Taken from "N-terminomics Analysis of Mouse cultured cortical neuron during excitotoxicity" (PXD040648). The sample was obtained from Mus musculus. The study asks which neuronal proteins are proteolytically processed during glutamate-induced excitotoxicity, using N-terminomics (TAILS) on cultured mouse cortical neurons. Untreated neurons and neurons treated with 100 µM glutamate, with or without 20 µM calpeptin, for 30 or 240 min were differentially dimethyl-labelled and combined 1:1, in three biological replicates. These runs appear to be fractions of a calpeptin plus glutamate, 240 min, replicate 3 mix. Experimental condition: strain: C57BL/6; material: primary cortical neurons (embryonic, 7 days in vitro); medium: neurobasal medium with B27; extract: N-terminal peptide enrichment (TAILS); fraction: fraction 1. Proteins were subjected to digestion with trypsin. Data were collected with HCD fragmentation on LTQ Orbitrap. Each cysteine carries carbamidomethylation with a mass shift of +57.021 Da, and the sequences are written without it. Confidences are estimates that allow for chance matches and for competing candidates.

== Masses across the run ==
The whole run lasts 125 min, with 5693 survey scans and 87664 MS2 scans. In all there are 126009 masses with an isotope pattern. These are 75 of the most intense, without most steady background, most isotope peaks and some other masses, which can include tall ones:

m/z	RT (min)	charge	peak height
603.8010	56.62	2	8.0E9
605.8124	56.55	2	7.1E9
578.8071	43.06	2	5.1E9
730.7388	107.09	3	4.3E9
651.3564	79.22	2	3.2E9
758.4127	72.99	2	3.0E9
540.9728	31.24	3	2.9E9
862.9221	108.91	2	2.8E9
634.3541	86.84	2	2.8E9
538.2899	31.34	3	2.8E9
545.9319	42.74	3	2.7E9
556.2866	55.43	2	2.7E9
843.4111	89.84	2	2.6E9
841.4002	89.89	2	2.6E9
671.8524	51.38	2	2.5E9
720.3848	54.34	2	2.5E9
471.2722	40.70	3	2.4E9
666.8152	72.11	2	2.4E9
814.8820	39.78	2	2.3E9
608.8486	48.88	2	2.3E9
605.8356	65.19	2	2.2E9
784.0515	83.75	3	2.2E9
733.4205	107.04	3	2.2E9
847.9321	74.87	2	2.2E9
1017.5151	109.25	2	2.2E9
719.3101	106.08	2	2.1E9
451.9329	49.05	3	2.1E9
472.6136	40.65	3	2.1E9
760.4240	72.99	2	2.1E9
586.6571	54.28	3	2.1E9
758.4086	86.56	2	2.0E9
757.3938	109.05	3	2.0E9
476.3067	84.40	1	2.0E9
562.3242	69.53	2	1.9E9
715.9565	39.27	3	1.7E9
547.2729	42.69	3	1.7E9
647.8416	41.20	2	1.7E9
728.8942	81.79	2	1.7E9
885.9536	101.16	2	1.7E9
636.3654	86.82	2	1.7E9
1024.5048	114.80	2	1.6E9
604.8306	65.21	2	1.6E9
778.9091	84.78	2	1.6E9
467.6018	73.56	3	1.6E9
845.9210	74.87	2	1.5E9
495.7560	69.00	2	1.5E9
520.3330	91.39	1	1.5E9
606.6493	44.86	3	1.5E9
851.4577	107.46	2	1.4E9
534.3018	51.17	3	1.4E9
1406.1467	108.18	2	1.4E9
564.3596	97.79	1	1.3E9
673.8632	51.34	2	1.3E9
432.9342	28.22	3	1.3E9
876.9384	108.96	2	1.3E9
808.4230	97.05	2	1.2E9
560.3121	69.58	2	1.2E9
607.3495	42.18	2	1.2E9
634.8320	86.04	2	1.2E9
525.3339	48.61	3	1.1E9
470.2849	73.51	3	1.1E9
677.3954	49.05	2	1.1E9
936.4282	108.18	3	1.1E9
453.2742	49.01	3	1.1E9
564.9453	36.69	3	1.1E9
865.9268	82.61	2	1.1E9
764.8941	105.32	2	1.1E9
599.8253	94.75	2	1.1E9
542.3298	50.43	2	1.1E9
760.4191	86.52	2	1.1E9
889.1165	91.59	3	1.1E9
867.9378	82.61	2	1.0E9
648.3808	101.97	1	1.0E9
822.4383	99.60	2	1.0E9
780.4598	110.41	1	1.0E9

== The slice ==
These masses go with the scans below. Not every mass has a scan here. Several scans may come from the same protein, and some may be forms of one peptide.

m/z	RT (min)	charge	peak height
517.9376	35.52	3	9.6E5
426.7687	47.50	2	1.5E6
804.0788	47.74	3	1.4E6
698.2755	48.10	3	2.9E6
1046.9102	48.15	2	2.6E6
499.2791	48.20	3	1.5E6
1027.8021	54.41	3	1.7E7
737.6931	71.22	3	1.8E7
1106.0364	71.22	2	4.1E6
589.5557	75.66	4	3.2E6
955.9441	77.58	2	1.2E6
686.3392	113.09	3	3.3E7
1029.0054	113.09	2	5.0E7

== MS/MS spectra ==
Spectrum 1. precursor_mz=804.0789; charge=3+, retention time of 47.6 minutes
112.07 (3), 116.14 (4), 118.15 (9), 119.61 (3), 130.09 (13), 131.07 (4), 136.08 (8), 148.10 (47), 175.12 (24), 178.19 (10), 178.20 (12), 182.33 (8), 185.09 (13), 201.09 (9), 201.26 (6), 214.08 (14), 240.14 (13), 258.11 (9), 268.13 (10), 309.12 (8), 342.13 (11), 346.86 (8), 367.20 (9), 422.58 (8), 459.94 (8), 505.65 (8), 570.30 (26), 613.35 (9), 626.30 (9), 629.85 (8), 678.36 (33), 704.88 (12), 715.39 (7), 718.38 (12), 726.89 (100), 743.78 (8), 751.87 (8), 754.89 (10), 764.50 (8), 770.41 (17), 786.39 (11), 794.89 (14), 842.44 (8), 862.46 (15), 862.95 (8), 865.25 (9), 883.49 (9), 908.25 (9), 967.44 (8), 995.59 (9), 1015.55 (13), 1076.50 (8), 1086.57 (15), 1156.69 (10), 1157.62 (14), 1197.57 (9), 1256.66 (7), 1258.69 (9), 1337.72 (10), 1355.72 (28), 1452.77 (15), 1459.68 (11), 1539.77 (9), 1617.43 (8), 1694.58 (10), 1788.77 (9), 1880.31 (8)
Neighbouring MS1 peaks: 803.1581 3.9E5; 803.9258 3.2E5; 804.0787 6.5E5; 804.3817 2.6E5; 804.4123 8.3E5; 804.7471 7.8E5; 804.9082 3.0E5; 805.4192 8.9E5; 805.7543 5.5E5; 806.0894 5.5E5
Peptide candidates: {"GSSVAEGVSPSPPTAATSK(me2)TPGPGSR": 0.35}
Peak identities: y1 (175.12) | SP internal (185.09) | AE internal (201.09) | b3-H2O (214.08) | AEG internal (258.11) | PPTA internal (367.20) | y6 (570.30) | y13²⁺ (629.85) | y14²⁺ (678.36) | y15-NH3²⁺ (718.38) | y15²⁺ (726.89) | y16²⁺ (770.41) | y18²⁺ (862.46) | y10 (1015.55) | y11 (1086.57) | y12 (1157.62) | y13 (1258.69) | y14-H2O (1337.72) | y14 (1355.72) | y15 (1452.77)

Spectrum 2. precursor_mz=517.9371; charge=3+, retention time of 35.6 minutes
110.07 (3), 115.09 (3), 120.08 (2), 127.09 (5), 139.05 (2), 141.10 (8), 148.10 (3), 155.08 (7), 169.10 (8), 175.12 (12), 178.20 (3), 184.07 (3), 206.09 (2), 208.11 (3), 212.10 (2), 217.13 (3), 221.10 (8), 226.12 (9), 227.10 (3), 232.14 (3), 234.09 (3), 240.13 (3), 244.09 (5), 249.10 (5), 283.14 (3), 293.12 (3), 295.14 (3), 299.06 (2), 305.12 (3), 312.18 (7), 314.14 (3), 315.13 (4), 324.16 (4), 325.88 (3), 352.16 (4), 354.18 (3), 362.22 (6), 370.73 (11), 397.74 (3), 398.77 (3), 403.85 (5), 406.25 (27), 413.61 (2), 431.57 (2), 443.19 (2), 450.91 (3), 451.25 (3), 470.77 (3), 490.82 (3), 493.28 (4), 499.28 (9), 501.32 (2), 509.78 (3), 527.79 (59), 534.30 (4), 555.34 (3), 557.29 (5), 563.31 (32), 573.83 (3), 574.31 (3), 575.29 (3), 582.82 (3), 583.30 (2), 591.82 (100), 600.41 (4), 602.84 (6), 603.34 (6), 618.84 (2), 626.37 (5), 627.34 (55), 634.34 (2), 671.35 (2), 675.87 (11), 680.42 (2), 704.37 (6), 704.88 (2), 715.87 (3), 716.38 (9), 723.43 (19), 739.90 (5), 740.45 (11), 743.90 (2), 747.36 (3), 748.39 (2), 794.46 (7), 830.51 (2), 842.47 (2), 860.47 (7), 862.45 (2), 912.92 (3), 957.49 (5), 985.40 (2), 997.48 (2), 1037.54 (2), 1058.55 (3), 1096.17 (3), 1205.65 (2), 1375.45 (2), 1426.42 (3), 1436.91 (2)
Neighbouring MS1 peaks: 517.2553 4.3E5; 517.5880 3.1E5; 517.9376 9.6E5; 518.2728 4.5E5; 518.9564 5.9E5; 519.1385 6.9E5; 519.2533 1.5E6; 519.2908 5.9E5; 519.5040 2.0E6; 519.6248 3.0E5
Peptide candidates: {"GSGPAGAGGEAPAALRGR": 0.99}
Peak identities: GP-CO internal (127.09) | PA-CO internal (141.10) | GP internal (155.08) | PA internal (169.10) | y1 (175.12) | b3-H2O (184.07) | GPA internal (226.12) | y2 (232.14) | APA internal (240.13) | GGE internal (244.09) | GPAG internal (283.14) | AGGE internal (315.13) | b5-H2O (352.16) | PAGAG internal (354.18) | y7-NH3²⁺ (362.22) | y7²⁺ (370.73) | y8-NH3²⁺ (397.74) | y8²⁺ (406.25) | y9²⁺ (470.77) | y10²⁺ (499.28) | y4 (501.32) | y11²⁺ (527.79) | y5-NH3 (555.34) | y12²⁺ (563.31) | y13-H2O²⁺ (582.82) | y13²⁺ (591.82) | y6-NH3 (626.37) | y14²⁺ (627.34) | y15²⁺ (675.87) | y16²⁺ (704.37) | y7-NH3 (723.43) | y7 (740.45) | y8-NH3 (794.46) | y11-NH3 (1037.54)

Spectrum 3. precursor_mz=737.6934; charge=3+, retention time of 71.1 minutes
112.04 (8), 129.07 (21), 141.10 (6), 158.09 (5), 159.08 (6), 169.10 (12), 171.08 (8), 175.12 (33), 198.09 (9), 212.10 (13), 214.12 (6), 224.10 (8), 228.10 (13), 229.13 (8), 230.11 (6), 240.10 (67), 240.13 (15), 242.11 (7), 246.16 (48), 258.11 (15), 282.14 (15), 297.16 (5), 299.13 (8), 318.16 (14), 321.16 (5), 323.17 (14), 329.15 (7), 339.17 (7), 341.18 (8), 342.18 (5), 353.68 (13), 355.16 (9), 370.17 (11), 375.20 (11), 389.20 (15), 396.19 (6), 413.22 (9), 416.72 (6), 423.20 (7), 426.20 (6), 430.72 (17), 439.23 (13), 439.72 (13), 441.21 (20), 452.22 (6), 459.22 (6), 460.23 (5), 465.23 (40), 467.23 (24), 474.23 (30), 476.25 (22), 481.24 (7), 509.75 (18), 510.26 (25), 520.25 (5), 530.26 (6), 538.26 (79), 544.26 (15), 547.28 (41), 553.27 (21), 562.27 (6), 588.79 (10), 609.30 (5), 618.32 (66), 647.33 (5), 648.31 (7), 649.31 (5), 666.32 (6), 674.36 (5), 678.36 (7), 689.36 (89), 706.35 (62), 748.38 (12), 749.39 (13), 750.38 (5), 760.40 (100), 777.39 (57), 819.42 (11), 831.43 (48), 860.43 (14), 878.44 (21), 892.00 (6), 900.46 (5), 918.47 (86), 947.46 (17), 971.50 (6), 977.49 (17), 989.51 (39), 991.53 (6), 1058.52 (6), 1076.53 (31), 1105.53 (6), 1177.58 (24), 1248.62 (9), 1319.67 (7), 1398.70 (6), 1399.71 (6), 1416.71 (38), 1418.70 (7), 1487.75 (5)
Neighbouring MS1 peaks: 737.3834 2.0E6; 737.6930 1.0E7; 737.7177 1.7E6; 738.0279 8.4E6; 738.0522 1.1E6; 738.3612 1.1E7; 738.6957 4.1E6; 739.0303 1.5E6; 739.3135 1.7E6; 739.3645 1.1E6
Peptide candidates: {"(ac)-SQPPSGGAAPAATSASAAAAATEAR": 0.99}
Peak identities: GA internal (129.07) | AP-CO internal (141.10) | y1-NH3 (158.09) | SA internal (159.08) | AP internal (169.10) | y1 (175.12) | AAA internal (214.12) | PSG-H2O internal (224.10) | y2-NH3 (229.13) | a2 (230.11) | b2-H2O (240.10) | AAP internal (240.13) | PSG internal (242.11) | y2 (246.16) | b2 (258.11) | PPS internal (282.14) | GAAP internal (297.16) | PSGG internal (299.13) | QPP internal (323.17) | PPSG internal (339.17) | PAAT internal (341.18) | b3 (355.16) | PSGGA internal (370.17) | y3 (375.20) | PPSGG internal (396.19) | PSGGAA internal (441.21) | b4 (452.22) | y4-NH3 (459.22) | PPSGGA internal (467.23) | y4 (476.25) | y5-NH3 (530.26) | y5 (547.28) | y6 (618.32) | y7 (689.36) | y8 (760.40) | y9 (831.43) | y10-H2O (900.46) | y10 (918.47) | y11-H2O (971.50) | y23²⁺ (977.49) | y11 (989.51) | y12-H2O (1058.52) | y12 (1076.53) | y13 (1177.58) | y14 (1248.62) | y16-H2O (1398.70) | y16-H2O 13C (1399.71) | y16 (1416.71) | y17 (1487.75)

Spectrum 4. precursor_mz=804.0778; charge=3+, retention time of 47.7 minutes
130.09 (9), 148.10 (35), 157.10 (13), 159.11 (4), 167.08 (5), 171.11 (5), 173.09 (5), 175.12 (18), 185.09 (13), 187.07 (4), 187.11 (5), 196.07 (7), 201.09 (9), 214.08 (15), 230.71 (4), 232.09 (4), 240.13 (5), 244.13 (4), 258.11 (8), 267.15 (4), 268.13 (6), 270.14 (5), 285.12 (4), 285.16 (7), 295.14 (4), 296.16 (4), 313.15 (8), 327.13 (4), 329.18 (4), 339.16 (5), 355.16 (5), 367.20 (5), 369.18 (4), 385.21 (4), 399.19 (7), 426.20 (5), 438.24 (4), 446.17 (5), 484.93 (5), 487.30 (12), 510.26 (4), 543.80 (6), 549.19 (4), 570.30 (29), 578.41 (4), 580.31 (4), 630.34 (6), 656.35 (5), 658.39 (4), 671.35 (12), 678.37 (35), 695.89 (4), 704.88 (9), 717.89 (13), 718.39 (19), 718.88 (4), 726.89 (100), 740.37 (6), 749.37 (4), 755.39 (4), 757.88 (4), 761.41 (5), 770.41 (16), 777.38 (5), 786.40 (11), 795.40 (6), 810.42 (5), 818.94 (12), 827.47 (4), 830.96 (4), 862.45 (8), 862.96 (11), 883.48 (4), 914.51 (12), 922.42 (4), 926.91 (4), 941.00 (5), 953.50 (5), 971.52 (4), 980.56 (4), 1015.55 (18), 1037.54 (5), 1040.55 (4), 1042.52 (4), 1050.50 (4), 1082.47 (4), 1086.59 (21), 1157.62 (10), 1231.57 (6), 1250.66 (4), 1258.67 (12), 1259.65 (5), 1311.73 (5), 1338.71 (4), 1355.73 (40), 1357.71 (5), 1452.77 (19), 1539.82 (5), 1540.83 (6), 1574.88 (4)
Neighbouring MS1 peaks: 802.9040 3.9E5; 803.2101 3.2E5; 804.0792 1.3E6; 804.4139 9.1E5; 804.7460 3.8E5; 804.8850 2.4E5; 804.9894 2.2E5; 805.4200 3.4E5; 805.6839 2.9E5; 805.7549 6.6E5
Peptide candidates: {"GSSVAEGVSPSPPTAATSK(me2)TPGPGSR": 0.90}
Peak identities: GV internal (157.10) | SV-CO internal (159.11) | SP-H2O internal (167.08) | VA internal (171.11) | TA internal (173.09) | y1 (175.12) | SP internal (185.09) | SV internal (187.11) | AE internal (201.09) | b3-H2O (214.08) | b3 (232.09) | GVS internal (244.13) | AEG internal (258.11) | PTA internal (270.14) | PPT internal (296.16) | b4-H2O (313.15) | PPTA internal (367.20) | SPSP internal (369.18) | PPTAA internal (438.24) | y11²⁺ (543.80) | y6 (570.30) | y7 (671.35) | y14²⁺ (678.37) | y15-H2O²⁺ (717.89) | y15-NH3²⁺ (718.39) | y15²⁺ (726.89) | y16-H2O²⁺ (761.41) | y16²⁺ (770.41) | y17-NH3²⁺ (810.42) | y17²⁺ (818.94) | y8 (827.47) | y18²⁺ (862.45) | y18²⁺ 13C (862.96) | y9 (914.51) | y10 (1015.55) | y22²⁺ (1040.55) | y11 (1086.59) | y12 (1157.62) | y13 (1258.67) | y14-NH3 (1338.71) | y14 (1355.73) | y15 (1452.77) | y16 (1539.82) | y16 13C (1540.83)

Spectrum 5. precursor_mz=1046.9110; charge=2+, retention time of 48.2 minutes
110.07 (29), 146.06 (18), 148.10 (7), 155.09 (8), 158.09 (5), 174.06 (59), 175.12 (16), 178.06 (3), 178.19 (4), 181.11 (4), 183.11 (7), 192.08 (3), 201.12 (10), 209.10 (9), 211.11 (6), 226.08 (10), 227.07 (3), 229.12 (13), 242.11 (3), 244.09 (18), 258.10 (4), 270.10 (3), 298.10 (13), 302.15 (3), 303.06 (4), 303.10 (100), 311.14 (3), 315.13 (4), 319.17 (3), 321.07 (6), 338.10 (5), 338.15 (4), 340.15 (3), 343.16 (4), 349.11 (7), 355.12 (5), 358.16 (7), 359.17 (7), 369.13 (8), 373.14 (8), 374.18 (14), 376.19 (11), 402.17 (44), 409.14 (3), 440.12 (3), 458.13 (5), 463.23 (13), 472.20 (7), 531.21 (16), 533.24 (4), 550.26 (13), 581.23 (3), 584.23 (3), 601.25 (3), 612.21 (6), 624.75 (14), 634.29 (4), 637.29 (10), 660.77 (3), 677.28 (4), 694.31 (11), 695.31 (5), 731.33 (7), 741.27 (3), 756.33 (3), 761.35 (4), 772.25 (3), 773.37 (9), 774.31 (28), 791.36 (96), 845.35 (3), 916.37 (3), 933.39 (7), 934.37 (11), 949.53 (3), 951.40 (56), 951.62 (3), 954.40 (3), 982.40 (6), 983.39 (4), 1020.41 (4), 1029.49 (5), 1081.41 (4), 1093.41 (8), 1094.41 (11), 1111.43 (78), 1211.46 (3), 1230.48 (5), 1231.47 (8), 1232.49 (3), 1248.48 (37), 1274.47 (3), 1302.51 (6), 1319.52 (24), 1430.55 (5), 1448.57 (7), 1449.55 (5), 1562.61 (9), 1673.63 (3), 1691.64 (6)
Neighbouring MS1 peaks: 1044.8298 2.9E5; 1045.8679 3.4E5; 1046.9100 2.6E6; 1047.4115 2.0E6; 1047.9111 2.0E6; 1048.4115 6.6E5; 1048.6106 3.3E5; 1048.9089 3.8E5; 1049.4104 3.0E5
Peptide candidates: {"(ac)-MEVENEAHCCPGSSSGGSR": 0.99}
Peak identities: immonium H (110.07) | a1 (146.06) | y1-NH3 (158.09) | b1 (174.06) | y1 (175.12) | AH-CO internal (181.11) | EV-CO internal (201.12) | AH internal (209.10) | EV-H2O internal (211.11) | EN-H2O internal (226.08) | EV internal (229.12) | PGS internal (242.11) | EN internal (244.09) | HC-CO internal (270.10) | HC internal (298.10) | y3-NH3 (302.15) | b2 (303.10) | NEA internal (315.13) | y3 (319.17) | CC internal (321.07) | EAH internal (338.15) | EVE-H2O internal (340.15) | VEN internal (343.16) | ENE-H2O internal (355.12) | EVE internal (358.16) | y4-NH3 (359.17) | AHC internal (369.13) | ENE internal (373.14) | a3 (374.18) | y4 (376.19) | b3 (402.17) | HCC internal (458.13) | y5 (463.23) | EVEN internal (472.20) | b4 (531.21) | y6 (550.26) | y12²⁺ (624.75) | y7 (637.29) | y8-NH3 (677.28) | y8 (694.31) | y9 (791.36) | y10-H2O (933.39) | y10-NH3 (934.37) | y10 (951.40) | a8 (954.40) | b8 (982.40) | y11-H2O (1093.41) | y11 (1111.43) | y12-H2O (1230.48) | y12-NH3 (1231.47) | y12 (1248.48) | y13 (1319.52) | y14-H2O (1430.55) | y14 (1448.57) | y15 (1562.61) | y16-H2O (1673.63) | y16 (1691.64)

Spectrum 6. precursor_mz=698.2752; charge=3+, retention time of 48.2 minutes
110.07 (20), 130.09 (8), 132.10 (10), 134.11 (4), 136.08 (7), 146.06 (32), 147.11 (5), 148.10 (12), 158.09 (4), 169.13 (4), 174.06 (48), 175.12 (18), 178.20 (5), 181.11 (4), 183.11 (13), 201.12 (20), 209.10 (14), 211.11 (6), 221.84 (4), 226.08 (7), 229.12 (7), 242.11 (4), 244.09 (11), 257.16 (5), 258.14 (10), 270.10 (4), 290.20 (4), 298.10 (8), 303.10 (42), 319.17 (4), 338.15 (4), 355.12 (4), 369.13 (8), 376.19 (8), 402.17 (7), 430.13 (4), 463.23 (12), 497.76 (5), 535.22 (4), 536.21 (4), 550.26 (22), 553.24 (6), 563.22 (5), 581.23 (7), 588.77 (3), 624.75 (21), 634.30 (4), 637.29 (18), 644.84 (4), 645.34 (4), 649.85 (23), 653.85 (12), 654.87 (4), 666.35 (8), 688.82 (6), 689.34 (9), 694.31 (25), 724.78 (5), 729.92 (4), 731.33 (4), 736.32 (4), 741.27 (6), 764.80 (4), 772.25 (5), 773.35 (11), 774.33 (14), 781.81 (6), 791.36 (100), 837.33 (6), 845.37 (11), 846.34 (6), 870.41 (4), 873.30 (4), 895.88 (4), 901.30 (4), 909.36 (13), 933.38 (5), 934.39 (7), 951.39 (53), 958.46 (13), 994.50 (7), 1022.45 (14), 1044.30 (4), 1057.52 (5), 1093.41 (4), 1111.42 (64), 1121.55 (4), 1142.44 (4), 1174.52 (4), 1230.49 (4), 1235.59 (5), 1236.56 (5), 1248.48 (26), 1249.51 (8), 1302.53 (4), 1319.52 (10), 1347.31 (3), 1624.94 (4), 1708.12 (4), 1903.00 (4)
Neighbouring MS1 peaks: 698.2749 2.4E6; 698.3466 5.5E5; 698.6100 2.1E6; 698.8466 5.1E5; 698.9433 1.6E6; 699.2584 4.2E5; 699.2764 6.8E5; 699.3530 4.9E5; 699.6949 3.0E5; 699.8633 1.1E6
The same neutral mass as scan 5, in a different charge state and at about the same time. The peaks in common include scan 5's y7, y8, y9, y10, y11, y12, y12²⁺ and y13.
Peptide candidates: {"(ac)-MEVENEAHCCPGSSSGGSR": 0.99}
Peak identities: immonium H (110.07) | a1 (146.06) | y1-NH3 (158.09) | b1 (174.06) | y1 (175.12) | AH-CO internal (181.11) | EV-CO internal (201.12) | AH internal (209.10) | EV-H2O internal (211.11) | EN-H2O internal (226.08) | EV internal (229.12) | PGS internal (242.11) | EN internal (244.09) | HC internal (298.10) | b2 (303.10) | y3 (319.17) | EAH internal (338.15) | AHC internal (369.13) | y4 (376.19) | b3 (402.17) | y5 (463.23) | y6 (550.26) | y12²⁺ (624.75) | y7 (637.29) | y8 (694.31) | y14²⁺ (724.78) | y9-H2O (773.35) | y9-NH3 (774.33) | y15²⁺ (781.81) | y9 (791.36) | y16-H2O²⁺ (837.33) | y16²⁺ (846.34) | y10-H2O (933.38) | y10 (951.39) | y11-H2O (1093.41) | y11 (1111.42) | b9 (1142.44) | y12-H2O (1230.49) | y12 (1248.48) | y13 (1319.52)

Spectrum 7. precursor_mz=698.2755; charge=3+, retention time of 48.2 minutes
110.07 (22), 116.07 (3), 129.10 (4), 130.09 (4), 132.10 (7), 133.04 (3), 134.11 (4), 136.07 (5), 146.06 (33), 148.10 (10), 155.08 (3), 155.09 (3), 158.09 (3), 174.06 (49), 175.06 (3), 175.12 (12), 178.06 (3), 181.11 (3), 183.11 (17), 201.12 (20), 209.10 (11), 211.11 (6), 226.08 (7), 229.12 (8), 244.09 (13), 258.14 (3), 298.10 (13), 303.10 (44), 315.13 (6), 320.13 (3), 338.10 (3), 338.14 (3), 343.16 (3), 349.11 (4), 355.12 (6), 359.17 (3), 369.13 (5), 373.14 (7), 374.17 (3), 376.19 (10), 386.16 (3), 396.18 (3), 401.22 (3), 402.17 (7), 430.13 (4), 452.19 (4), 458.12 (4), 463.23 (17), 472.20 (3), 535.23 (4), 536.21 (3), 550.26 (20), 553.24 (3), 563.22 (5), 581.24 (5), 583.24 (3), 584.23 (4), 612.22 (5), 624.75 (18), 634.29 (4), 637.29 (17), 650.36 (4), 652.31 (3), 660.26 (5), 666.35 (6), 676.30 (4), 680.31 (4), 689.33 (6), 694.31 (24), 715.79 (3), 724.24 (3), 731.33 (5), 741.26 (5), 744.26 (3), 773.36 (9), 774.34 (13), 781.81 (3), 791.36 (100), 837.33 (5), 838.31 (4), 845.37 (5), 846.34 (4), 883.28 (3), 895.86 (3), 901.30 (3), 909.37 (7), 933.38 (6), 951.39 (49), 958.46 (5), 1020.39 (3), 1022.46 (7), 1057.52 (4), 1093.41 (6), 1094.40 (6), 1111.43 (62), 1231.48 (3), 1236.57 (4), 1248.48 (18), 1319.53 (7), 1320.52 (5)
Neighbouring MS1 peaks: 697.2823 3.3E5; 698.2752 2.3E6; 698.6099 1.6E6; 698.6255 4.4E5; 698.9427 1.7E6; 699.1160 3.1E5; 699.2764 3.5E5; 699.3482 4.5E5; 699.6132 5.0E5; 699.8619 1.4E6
The same precursor as scan 6 and at about the same time. Recurring here: scan 6's y9, y10, y11, y12, y12²⁺, y13, y15²⁺ and y16²⁺.
Peptide candidates: {"(ac)-MEVENEAHCCPGSSSGGSR": 0.99}
Peak identities: immonium H (110.07) | immonium C(cam) (133.04) | a1 (146.06) | PG internal (155.08) | y1-NH3 (158.09) | b1 (174.06) | b1 13C (175.06) | y1 (175.12) | AH-CO internal (181.11) | EV-CO internal (201.12) | AH internal (209.10) | EV-H2O internal (211.11) | EN-H2O internal (226.08) | EV internal (229.12) | EN internal (244.09) | HC internal (298.10) | b2 (303.10) | VEN internal (343.16) | ENE-H2O internal (355.12) | y4-NH3 (359.17) | AHC internal (369.13) | ENE internal (373.14) | a3 (374.17) | y4 (376.19) | y9²⁺ (396.18) | b3 (402.17) | NEAH internal (452.19) | HCC internal (458.12) | y5 (463.23) | EVEN internal (472.20) | y6 (550.26) | y12²⁺ (624.75) | y7 (637.29) | y13²⁺ (660.26) | y8-H2O (676.30) | y8 (694.31) | y9-H2O (773.36) | y9-NH3 (774.34) | y15²⁺ (781.81) | y9 (791.36) | y16-H2O²⁺ (837.33) | y16²⁺ (846.34) | y17²⁺ (895.86) | y10-H2O (933.38) | y10 (951.39) | y11-H2O (1093.41) | y11-NH3 (1094.40) | y11 (1111.43) | y12 (1248.48) | y13 (1319.53)

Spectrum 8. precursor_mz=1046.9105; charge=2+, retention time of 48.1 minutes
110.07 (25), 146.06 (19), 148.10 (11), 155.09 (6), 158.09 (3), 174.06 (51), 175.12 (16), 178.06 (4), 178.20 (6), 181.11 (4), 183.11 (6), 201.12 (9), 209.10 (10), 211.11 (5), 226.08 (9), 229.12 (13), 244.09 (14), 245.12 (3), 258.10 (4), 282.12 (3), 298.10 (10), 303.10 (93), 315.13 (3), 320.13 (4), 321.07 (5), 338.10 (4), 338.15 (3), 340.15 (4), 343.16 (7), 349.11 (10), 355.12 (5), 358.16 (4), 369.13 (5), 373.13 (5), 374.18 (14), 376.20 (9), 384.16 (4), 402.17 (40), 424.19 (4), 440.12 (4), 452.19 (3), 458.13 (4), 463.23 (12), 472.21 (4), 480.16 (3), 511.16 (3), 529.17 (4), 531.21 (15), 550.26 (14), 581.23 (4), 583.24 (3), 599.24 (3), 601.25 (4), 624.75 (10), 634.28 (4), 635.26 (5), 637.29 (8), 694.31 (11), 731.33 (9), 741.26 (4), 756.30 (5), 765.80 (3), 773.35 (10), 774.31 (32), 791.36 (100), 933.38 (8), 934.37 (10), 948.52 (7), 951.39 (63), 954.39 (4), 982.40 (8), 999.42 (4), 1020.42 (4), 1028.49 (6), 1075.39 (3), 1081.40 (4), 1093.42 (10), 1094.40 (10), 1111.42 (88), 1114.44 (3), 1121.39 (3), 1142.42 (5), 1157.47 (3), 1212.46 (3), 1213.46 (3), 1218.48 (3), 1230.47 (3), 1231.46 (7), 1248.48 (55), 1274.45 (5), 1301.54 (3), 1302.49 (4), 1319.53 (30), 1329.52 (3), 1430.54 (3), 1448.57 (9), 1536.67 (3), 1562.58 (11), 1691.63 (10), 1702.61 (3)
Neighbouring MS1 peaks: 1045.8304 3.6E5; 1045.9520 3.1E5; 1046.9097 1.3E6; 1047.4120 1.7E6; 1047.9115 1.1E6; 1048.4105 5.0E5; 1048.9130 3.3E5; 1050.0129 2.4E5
Same precursor as scan 5 and at about the same time. The peaks in common include scan 5's y9, y10, y11, y12, y12²⁺, y13, y14 and y16.
Peptide candidates: {"(ac)-MEVENEAHCCPGSSSGGSR": 0.99}
Peak identities: immonium H (110.07) | a1 (146.06) | y1-NH3 (158.09) | b1 (174.06) | y1 (175.12) | AH-CO internal (181.11) | EV-CO internal (201.12) | AH internal (209.10) | EV-H2O internal (211.11) | EN-H2O internal (226.08) | EV internal (229.12) | EN internal (244.09) | y2-NH3 (245.12) | HC internal (298.10) | b2 (303.10) | NEA internal (315.13) | EAH-H2O internal (320.13) | CC internal (321.07) | EAH internal (338.15) | EVE-H2O internal (340.15) | VEN internal (343.16) | ENE-H2O internal (355.12) | EVE internal (358.16) | AHC internal (369.13) | ENE internal (373.13) | a3 (374.18) | y4 (376.20) | b3-H2O (384.16) | b3 (402.17) | NEAH internal (452.19) | HCC internal (458.13) | y5 (463.23) | AHCC internal (529.17) | b4 (531.21) | y6 (550.26) | y12²⁺ (624.75) | y7 (637.29) | y8 (694.31) | y9-H2O (773.35) | y9 (791.36) | y10-H2O (933.38) | y10-NH3 (934.37) | y10 (951.39) | b8 (982.40) | y11-H2O (1093.42) | y11-NH3 (1094.40) | y11 (1111.42) | b9 (1142.42) | y12-H2O (1230.47) | y12-NH3 (1231.46) | y12 (1248.48) | y13-NH3 (1302.49) | y13 (1319.53) | y14-H2O (1430.54) | y14 (1448.57) | y16 (1691.63)

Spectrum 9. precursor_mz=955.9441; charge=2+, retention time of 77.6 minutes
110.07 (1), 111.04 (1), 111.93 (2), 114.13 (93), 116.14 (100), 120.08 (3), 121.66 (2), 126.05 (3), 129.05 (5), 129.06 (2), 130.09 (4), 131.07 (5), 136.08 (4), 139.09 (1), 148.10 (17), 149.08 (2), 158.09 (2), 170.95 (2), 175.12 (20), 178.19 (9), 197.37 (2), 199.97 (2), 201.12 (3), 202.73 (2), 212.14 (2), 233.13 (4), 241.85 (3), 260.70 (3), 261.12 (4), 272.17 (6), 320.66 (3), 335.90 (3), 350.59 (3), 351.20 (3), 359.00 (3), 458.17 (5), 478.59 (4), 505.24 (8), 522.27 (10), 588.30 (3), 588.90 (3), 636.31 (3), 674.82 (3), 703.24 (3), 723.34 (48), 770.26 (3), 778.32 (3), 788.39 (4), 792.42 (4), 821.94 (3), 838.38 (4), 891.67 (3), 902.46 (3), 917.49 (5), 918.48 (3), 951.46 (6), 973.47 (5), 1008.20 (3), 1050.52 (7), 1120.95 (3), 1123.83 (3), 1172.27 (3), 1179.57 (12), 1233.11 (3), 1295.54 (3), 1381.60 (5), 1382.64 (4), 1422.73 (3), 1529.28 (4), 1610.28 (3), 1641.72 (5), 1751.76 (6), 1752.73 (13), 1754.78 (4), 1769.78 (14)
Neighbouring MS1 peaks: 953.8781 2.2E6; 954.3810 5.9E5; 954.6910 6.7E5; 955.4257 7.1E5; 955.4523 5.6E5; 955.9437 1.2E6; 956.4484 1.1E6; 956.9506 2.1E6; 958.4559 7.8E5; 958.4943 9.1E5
Peptide candidates: {"(me2)-IQEMSDEVLDSNPYSR": 0.90}
Peak identities: a1 (114.13) | immonium Y (136.08) | y1-NH3 (158.09) | y1 (175.12) | PY internal (261.12) | y4-NH3 (505.24) | y4 (522.27) | y5 (636.31) | y6 (723.34) | y7 (838.38) | y8 (951.46) | y9 (1050.52) | y10 (1179.57) | y12 (1381.60) | y14 (1641.72) | y15-H2O (1751.76) | y15-NH3 (1752.73) | y15 (1769.78)

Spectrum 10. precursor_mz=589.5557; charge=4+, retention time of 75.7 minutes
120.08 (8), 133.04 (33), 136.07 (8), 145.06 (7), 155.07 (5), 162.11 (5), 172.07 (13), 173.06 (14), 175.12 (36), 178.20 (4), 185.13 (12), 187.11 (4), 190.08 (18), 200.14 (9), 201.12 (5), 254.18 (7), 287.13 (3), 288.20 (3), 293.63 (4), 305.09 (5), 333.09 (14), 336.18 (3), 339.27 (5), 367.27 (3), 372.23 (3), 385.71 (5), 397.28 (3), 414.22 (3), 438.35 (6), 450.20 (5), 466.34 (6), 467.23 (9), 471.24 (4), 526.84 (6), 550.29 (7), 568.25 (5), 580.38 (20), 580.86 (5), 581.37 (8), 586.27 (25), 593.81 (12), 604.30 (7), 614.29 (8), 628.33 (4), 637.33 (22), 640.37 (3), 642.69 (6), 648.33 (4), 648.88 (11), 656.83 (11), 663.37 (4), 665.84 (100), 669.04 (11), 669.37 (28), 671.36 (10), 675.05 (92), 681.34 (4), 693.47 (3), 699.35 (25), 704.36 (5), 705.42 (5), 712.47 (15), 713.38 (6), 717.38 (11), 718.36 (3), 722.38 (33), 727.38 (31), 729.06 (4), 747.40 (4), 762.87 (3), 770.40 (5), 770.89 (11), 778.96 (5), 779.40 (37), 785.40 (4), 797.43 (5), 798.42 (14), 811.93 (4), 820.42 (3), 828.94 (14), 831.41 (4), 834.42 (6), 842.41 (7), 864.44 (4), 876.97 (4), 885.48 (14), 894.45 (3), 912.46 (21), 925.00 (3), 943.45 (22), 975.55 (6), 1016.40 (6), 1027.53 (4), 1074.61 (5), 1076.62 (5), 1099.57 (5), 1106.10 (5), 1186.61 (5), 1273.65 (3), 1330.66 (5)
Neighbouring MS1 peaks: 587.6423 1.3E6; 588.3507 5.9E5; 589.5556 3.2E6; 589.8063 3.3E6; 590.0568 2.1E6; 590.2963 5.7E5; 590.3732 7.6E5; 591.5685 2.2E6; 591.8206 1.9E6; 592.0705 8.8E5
Peptide candidates: {"DGCPK(me2)IVNLGSSK(me2)TDLFYER": 0.90}
Peak identities: immonium F (120.08) | immonium C(cam) (133.04) | immonium Y (136.07) | a2 (145.06) | b2 (173.06) | y1 (175.12) | PK(me2) internal (254.18) | y2-NH3 (287.13) | b5²⁺ (293.63) | a3 (305.09) | b3 (333.09) | PK(me2)I internal (367.27) | CPK(me2) internal (414.22) | y3-NH3 (450.20) | PK(me2)IV internal (466.34) | y3 (467.23) | GCPK(me2) internal (471.24) | y8²⁺ (550.29) | b5-H2O (568.25) | PK(me2)IVN internal (580.38) | b5 (586.27) | y9²⁺ (593.81) | y4 (614.29) | y10-H2O²⁺ (628.33) | y10²⁺ (637.33) | y16³⁺ (642.69) | y11-H2O²⁺ (656.83) | y11²⁺ (665.84) | a6 (671.36) | y17³⁺ (675.05) | b6-H2O (681.34) | PK(me2)IVNL internal (693.47) | b6 (699.35) | y12-H2O²⁺ (713.38) | y12²⁺ (722.38) | y5 (727.38) | y19³⁺ (747.40) | y13-H2O²⁺ (770.40) | y13-NH3²⁺ (770.89) | y13²⁺ (779.40) | b7 (798.42) | y14-NH3²⁺ (820.42) | y14²⁺ (828.94) | y6 (842.41) | y15-NH3²⁺ (876.97) | y15²⁺ (885.48) | b8-H2O (894.45) | b8 (912.46) | y7 (943.45) | y8 (1099.57) | y9 (1186.61) | y10 (1273.65) | y11 (1330.66)

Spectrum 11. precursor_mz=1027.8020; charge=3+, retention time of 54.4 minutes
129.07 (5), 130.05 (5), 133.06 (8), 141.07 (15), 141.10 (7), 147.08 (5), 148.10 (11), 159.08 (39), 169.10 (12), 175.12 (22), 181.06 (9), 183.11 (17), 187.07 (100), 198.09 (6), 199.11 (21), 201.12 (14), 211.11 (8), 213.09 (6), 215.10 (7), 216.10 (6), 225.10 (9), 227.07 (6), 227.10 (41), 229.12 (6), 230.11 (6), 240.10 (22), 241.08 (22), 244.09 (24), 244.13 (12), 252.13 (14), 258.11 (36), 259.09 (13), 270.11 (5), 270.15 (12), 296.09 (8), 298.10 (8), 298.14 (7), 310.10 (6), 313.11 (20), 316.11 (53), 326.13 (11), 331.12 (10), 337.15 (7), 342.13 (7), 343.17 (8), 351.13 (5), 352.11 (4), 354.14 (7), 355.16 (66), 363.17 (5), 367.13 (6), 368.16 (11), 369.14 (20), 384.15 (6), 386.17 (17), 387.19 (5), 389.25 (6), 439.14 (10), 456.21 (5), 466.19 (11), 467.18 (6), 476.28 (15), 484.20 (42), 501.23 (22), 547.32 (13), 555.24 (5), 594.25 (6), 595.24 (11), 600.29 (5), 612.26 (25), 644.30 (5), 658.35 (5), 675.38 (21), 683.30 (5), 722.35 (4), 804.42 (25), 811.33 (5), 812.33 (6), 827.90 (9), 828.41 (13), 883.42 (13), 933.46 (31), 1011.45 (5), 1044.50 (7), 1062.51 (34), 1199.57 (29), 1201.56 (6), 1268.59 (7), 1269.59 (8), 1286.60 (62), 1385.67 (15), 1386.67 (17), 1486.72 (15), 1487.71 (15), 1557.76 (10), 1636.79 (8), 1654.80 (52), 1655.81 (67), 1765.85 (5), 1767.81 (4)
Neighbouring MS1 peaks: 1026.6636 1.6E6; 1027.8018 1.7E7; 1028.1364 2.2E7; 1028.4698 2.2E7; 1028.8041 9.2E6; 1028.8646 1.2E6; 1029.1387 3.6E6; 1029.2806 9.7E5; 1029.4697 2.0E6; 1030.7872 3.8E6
Peptide candidates: {"GEEVDQSAPEQEQPATVSHEEEQASTIR": 0.99}
Peak identities: AP-CO internal (141.10) | a2 (159.08) | AP internal (169.10) | y1 (175.12) | TV-H2O internal (183.11) | b2 (187.07) | QS-H2O internal (198.09) | PE-CO internal (199.11) | TV internal (201.12) | EV-H2O internal (211.11) | VD internal (215.10) | QS internal (216.10) | SH internal (225.10) | PE internal (227.10) | EV internal (229.12) | EQ-CO internal (230.11) | EQ-H2O internal (240.10) | DQ internal (244.09) | PAT-H2O internal (252.13) | EQ internal (258.11) | PAT internal (270.15) | b3-H2O (298.10) | APE internal (298.14) | DQS-H2O internal (313.11) | b3 (316.11) | DQS internal (331.12) | PEQ-H2O internal (337.15) | SHE internal (354.14) | PEQ internal (355.16) | QEQ-H2O internal (368.16) | QEQ internal (386.17) | y3 (389.25) | y4 (476.28) | PEQE internal (484.20) | y5 (547.32) | y10²⁺ (600.29) | PEQEQ internal (612.26) | y6-NH3 (658.35) | y6 (675.38) | y7 (804.42) | y15²⁺ (827.90) | y15²⁺ 13C (828.41) | y16-NH3²⁺ (883.42) | y8 (933.46) | y9-H2O (1044.50) | y9 (1062.51) | y10 (1199.57) | y11-H2O (1268.59) | y11-H2O 13C (1269.59) | y11 (1286.60) | y12 (1385.67) | y12 13C (1386.67) | y13 (1486.72) | y14 (1557.76) | y15-H2O (1636.79) | y15 (1654.80) | y15 13C (1655.81) | y16-NH3 (1765.85)

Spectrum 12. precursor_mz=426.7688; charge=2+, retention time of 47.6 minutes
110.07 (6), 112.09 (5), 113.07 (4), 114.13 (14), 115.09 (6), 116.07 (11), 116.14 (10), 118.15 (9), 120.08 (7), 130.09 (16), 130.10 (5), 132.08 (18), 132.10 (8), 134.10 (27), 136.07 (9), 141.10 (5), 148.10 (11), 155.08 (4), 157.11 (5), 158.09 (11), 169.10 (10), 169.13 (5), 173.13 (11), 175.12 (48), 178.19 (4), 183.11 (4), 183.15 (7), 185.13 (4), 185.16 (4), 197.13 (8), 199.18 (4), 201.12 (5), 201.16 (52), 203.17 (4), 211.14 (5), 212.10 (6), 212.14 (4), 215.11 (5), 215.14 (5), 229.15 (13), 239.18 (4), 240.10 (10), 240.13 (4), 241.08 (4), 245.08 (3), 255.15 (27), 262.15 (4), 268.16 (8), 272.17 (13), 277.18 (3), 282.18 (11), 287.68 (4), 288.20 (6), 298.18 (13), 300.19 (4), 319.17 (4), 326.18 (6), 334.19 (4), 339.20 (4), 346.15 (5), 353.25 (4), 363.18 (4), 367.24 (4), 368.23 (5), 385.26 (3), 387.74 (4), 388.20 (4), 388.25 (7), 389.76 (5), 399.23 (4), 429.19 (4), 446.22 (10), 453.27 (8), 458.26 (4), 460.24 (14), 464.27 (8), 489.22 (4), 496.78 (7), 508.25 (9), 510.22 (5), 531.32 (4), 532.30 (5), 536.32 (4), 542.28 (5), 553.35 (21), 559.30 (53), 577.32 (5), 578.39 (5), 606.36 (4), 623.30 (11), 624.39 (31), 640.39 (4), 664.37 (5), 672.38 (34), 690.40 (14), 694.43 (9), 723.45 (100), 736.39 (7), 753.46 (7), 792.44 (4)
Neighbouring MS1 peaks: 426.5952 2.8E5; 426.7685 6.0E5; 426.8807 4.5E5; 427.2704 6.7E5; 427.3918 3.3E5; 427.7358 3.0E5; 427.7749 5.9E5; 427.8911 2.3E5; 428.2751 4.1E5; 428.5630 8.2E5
Peptide candidates: {"(me2)-TVAPALPR": 0.90}
Peak identities: immonium R-NH3 (112.09) | b1 (130.09) | y1-H2O (157.11) | y1-NH3 (158.09) | y1 (175.12) | a2 (201.16) | b2-H2O (211.14) | b2 (229.15) | APA internal (240.13) | y2-NH3 (255.15) | VAP internal (268.16) | y2 (272.17) | y5²⁺ (277.18) | b3-H2O (282.18) | b3 (300.19) | VAPA internal (339.20) | y3-NH3 (368.23) | y3 (385.26) | y5-NH3 (536.32) | y5 (553.35) | y6 (624.39) | y7 (723.45)

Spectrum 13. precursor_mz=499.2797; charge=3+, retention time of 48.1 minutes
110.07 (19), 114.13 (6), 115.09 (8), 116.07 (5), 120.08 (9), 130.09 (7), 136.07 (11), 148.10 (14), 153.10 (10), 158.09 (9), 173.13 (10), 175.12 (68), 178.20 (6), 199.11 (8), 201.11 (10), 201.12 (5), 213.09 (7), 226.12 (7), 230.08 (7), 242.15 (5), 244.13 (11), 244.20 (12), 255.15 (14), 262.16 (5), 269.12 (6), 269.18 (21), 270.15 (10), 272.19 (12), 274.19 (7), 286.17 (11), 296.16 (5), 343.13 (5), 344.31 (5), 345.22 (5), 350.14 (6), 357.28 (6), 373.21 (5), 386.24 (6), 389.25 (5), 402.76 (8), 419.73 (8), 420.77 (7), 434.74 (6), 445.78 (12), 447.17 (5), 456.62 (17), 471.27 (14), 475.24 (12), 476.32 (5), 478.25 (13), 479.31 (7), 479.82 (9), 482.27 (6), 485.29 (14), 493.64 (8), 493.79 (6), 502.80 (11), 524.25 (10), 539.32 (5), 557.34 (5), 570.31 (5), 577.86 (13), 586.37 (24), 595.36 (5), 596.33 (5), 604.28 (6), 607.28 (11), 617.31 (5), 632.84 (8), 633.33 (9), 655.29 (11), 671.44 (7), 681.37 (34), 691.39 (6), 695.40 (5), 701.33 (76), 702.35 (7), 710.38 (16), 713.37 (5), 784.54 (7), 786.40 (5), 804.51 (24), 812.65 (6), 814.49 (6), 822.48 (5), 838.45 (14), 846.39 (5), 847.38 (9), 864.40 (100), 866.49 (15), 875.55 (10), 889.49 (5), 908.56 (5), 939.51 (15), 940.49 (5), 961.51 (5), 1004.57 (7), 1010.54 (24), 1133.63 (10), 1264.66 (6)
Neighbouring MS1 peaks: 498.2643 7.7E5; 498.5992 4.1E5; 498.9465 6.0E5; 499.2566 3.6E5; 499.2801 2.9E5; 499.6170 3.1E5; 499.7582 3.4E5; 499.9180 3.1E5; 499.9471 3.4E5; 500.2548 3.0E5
Peptide candidates: {"(me2)-TAATIATHDLQAVR": 0.90}
Peak identities: immonium H (110.07) | b1 (130.09) | y1-NH3 (158.09) | a2 (173.13) | y1 (175.12) | b2 (201.12) | AAT-H2O internal (226.12) | AAT internal (244.13) | y2 (274.19) | ATI internal (286.17) | y3 (345.22) | b4 (373.21) | y7²⁺ (419.73) | b6-H2O (539.32) | b6 (557.34) | y5 (586.37) | y7 (838.45) | y8 (939.51) | y9 (1010.54)

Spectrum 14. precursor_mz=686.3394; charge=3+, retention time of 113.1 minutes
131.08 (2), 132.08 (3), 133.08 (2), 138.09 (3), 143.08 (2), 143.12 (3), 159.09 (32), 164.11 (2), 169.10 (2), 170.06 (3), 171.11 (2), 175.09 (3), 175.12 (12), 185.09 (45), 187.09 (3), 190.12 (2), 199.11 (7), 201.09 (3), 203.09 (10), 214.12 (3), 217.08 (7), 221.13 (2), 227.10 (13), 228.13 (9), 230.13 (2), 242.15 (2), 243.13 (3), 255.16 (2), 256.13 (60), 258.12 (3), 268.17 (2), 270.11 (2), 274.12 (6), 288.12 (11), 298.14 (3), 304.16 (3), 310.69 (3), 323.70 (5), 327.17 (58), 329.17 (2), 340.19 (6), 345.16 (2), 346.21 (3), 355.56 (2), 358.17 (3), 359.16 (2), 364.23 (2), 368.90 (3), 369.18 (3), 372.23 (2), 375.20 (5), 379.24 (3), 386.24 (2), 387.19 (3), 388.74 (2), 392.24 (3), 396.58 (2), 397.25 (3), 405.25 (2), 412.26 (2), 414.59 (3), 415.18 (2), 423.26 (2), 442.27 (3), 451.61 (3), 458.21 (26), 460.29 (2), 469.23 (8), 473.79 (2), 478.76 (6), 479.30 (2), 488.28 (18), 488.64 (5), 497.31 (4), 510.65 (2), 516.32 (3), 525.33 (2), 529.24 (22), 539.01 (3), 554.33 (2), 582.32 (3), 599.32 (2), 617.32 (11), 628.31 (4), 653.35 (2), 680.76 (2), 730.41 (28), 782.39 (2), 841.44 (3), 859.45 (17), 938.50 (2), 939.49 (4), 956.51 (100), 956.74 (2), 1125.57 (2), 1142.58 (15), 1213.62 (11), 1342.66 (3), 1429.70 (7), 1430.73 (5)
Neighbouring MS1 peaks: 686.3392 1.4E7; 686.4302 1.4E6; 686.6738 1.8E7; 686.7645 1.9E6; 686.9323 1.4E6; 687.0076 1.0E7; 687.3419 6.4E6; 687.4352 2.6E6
Peptide candidates: {"(ac)-AAAAMAVSEAWPELELAER": 0.99}
Peak identities: AA internal (143.08) | AV-CO internal (143.12) | immonium W (159.09) | AV internal (171.11) | AM-CO internal (175.09) | y1 (175.12) | b2 (185.09) | PE-CO internal (199.11) | EA internal (201.09) | AM internal (203.09) | AAA internal (214.12) | SE internal (217.08) | PE internal (227.10) | a3 (228.13) | AW-CO internal (230.13) | EL internal (243.13) | b3 (256.13) | AW internal (258.12) | SEA-H2O internal (270.11) | AAM internal (274.12) | SEA internal (288.12) | y2 (304.16) | b4 (327.17) | PEL internal (340.19) | AAAM internal (345.16) | y3-NH3 (358.17) | y3 (375.20) | AVSE internal (387.19) | b5 (458.21) | PELE internal (469.23) | y8²⁺ (478.76) | y4 (488.28) | b6 (529.24) | PELEL internal (582.32) | y5-H2O (599.32) | y5 (617.32) | b7 (628.31) | PELELA internal (653.35) | y6 (730.41) | y7-H2O (841.44) | y7 (859.45) | y8-H2O (938.50) | y8 (956.51) | y9-NH3 (1125.57) | y9 (1142.58) | y10 (1213.62) | y11 (1342.66) | y12 (1429.70)

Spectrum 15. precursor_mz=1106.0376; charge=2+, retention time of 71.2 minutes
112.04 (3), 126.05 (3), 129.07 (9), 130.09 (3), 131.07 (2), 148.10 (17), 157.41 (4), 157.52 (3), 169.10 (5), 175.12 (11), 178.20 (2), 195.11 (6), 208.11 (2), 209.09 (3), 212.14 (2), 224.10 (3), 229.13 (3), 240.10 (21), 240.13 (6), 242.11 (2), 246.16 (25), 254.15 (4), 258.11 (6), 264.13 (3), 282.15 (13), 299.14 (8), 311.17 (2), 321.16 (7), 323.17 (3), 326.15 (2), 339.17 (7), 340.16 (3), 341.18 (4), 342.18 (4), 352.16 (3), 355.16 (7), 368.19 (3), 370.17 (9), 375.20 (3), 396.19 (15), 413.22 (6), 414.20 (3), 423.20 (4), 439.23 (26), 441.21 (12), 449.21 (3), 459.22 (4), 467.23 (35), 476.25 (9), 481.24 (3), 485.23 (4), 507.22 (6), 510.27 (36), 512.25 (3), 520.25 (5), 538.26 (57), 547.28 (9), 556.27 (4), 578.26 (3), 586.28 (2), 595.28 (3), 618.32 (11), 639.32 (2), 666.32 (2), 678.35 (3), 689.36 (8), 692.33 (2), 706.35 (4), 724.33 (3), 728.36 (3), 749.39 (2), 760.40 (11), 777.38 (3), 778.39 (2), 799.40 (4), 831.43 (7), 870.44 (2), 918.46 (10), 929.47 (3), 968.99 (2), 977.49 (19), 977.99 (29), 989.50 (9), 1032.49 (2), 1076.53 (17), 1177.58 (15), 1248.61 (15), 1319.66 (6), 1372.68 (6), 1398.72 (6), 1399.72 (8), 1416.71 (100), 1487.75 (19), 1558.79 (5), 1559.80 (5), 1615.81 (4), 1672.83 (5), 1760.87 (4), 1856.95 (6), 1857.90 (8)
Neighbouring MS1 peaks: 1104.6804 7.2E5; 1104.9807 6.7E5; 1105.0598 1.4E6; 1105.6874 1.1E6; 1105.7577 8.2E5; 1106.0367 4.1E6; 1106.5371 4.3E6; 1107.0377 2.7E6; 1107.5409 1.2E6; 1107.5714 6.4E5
Same neutral mass as scan 3, at another charge and at about the same time. The peaks in common include scan 3's y10, y11, y12, y13, y14, y16, y17 and y23²⁺.
Peptide candidates: {"(ac)-SQPPSGGAAPAATSASAAAAATEAR": 0.99}
Peak identities: GA internal (129.07) | AP internal (169.10) | y1 (175.12) | PP internal (195.11) | PSG-H2O internal (224.10) | y2-NH3 (229.13) | b2-H2O (240.10) | AAP internal (240.13) | PSG internal (242.11) | y2 (246.16) | b2 (258.11) | PPS internal (282.15) | PSGG internal (299.14) | AAPA internal (311.17) | QPP internal (323.17) | PPSG internal (339.17) | PAAT internal (341.18) | b3 (355.16) | PSGGA internal (370.17) | y3 (375.20) | PPSGG internal (396.19) | PSGGAA internal (441.21) | y4-NH3 (459.22) | PPSGGA internal (467.23) | y4 (476.25) | y5 (547.28) | b6-H2O (578.26) | y6 (618.32) | y7 (689.36) | b8 (724.33) | y8 (760.40) | y19-H2O²⁺ (799.40) | y9 (831.43) | y10 (918.46) | y23²⁺ (977.49) | y23²⁺ 13C (977.99) | y11 (989.50) | y12 (1076.53) | y13 (1177.58) | y14 (1248.61) | y15 (1319.66) | y16 (1416.71) | y17 (1487.75) | y18 (1558.79) | y18 13C (1559.80) | y19 (1615.81) | y20 (1672.83)

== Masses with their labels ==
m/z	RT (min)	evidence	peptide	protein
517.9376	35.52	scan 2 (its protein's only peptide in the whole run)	GSGPAGAGGEAPAALRGR	Exosc6 (rests on one peptide)
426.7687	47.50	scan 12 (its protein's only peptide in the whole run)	(me2)-TVAPALPR	Lnpk (rests on one peptide)
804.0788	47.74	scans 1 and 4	GSSVAEGVSPSPPTAATSK(me2)TPGPGSR	Mtcl3
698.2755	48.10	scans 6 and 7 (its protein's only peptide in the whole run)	(ac)-MEVENEAHCCPGSSSGGSR	Rit2 (rests on one peptide)
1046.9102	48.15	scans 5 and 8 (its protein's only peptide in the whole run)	(ac)-MEVENEAHCCPGSSSGGSR	Rit2 (rests on one peptide)
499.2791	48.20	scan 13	(me2)-TAATIATHDLQAVR	Lrrc47
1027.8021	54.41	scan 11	GEEVDQSAPEQEQPATVSHEEEQASTIR	Epb41l3
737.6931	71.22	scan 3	(ac)-SQPPSGGAAPAATSASAAAAATEAR	Mtcl3
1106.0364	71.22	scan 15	(ac)-SQPPSGGAAPAATSASAAAAATEAR	Mtcl3
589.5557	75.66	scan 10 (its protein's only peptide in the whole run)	DGCPK(me2)IVNLGSSK(me2)TDLFYER	Phf5a (rests on one peptide)
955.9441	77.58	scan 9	(me2)-IQEMSDEVLDSNPYSR	Uba5
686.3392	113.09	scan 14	(ac)-AAAAMAVSEAWPELELAER	Lrrc47
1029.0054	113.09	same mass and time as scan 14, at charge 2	(ac)-AAAAMAVSEAWPELELAER	Lrrc47

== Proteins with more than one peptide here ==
- Scans 3, 4 and 15: 2 peptides of Microtubule cross-linking factor 3 (Mtcl3, Q6NZL0). These scans cover residues 2-26 and 206-231 of its 945 residues. Scan 1 may belong here too.
- Scans 13 and 14: 2 peptides of Leucine-rich repeat-containing protein 47 (Lrrc47, Q505F5). These scans cover residues 2-20 and 370-383 of its 581 residues.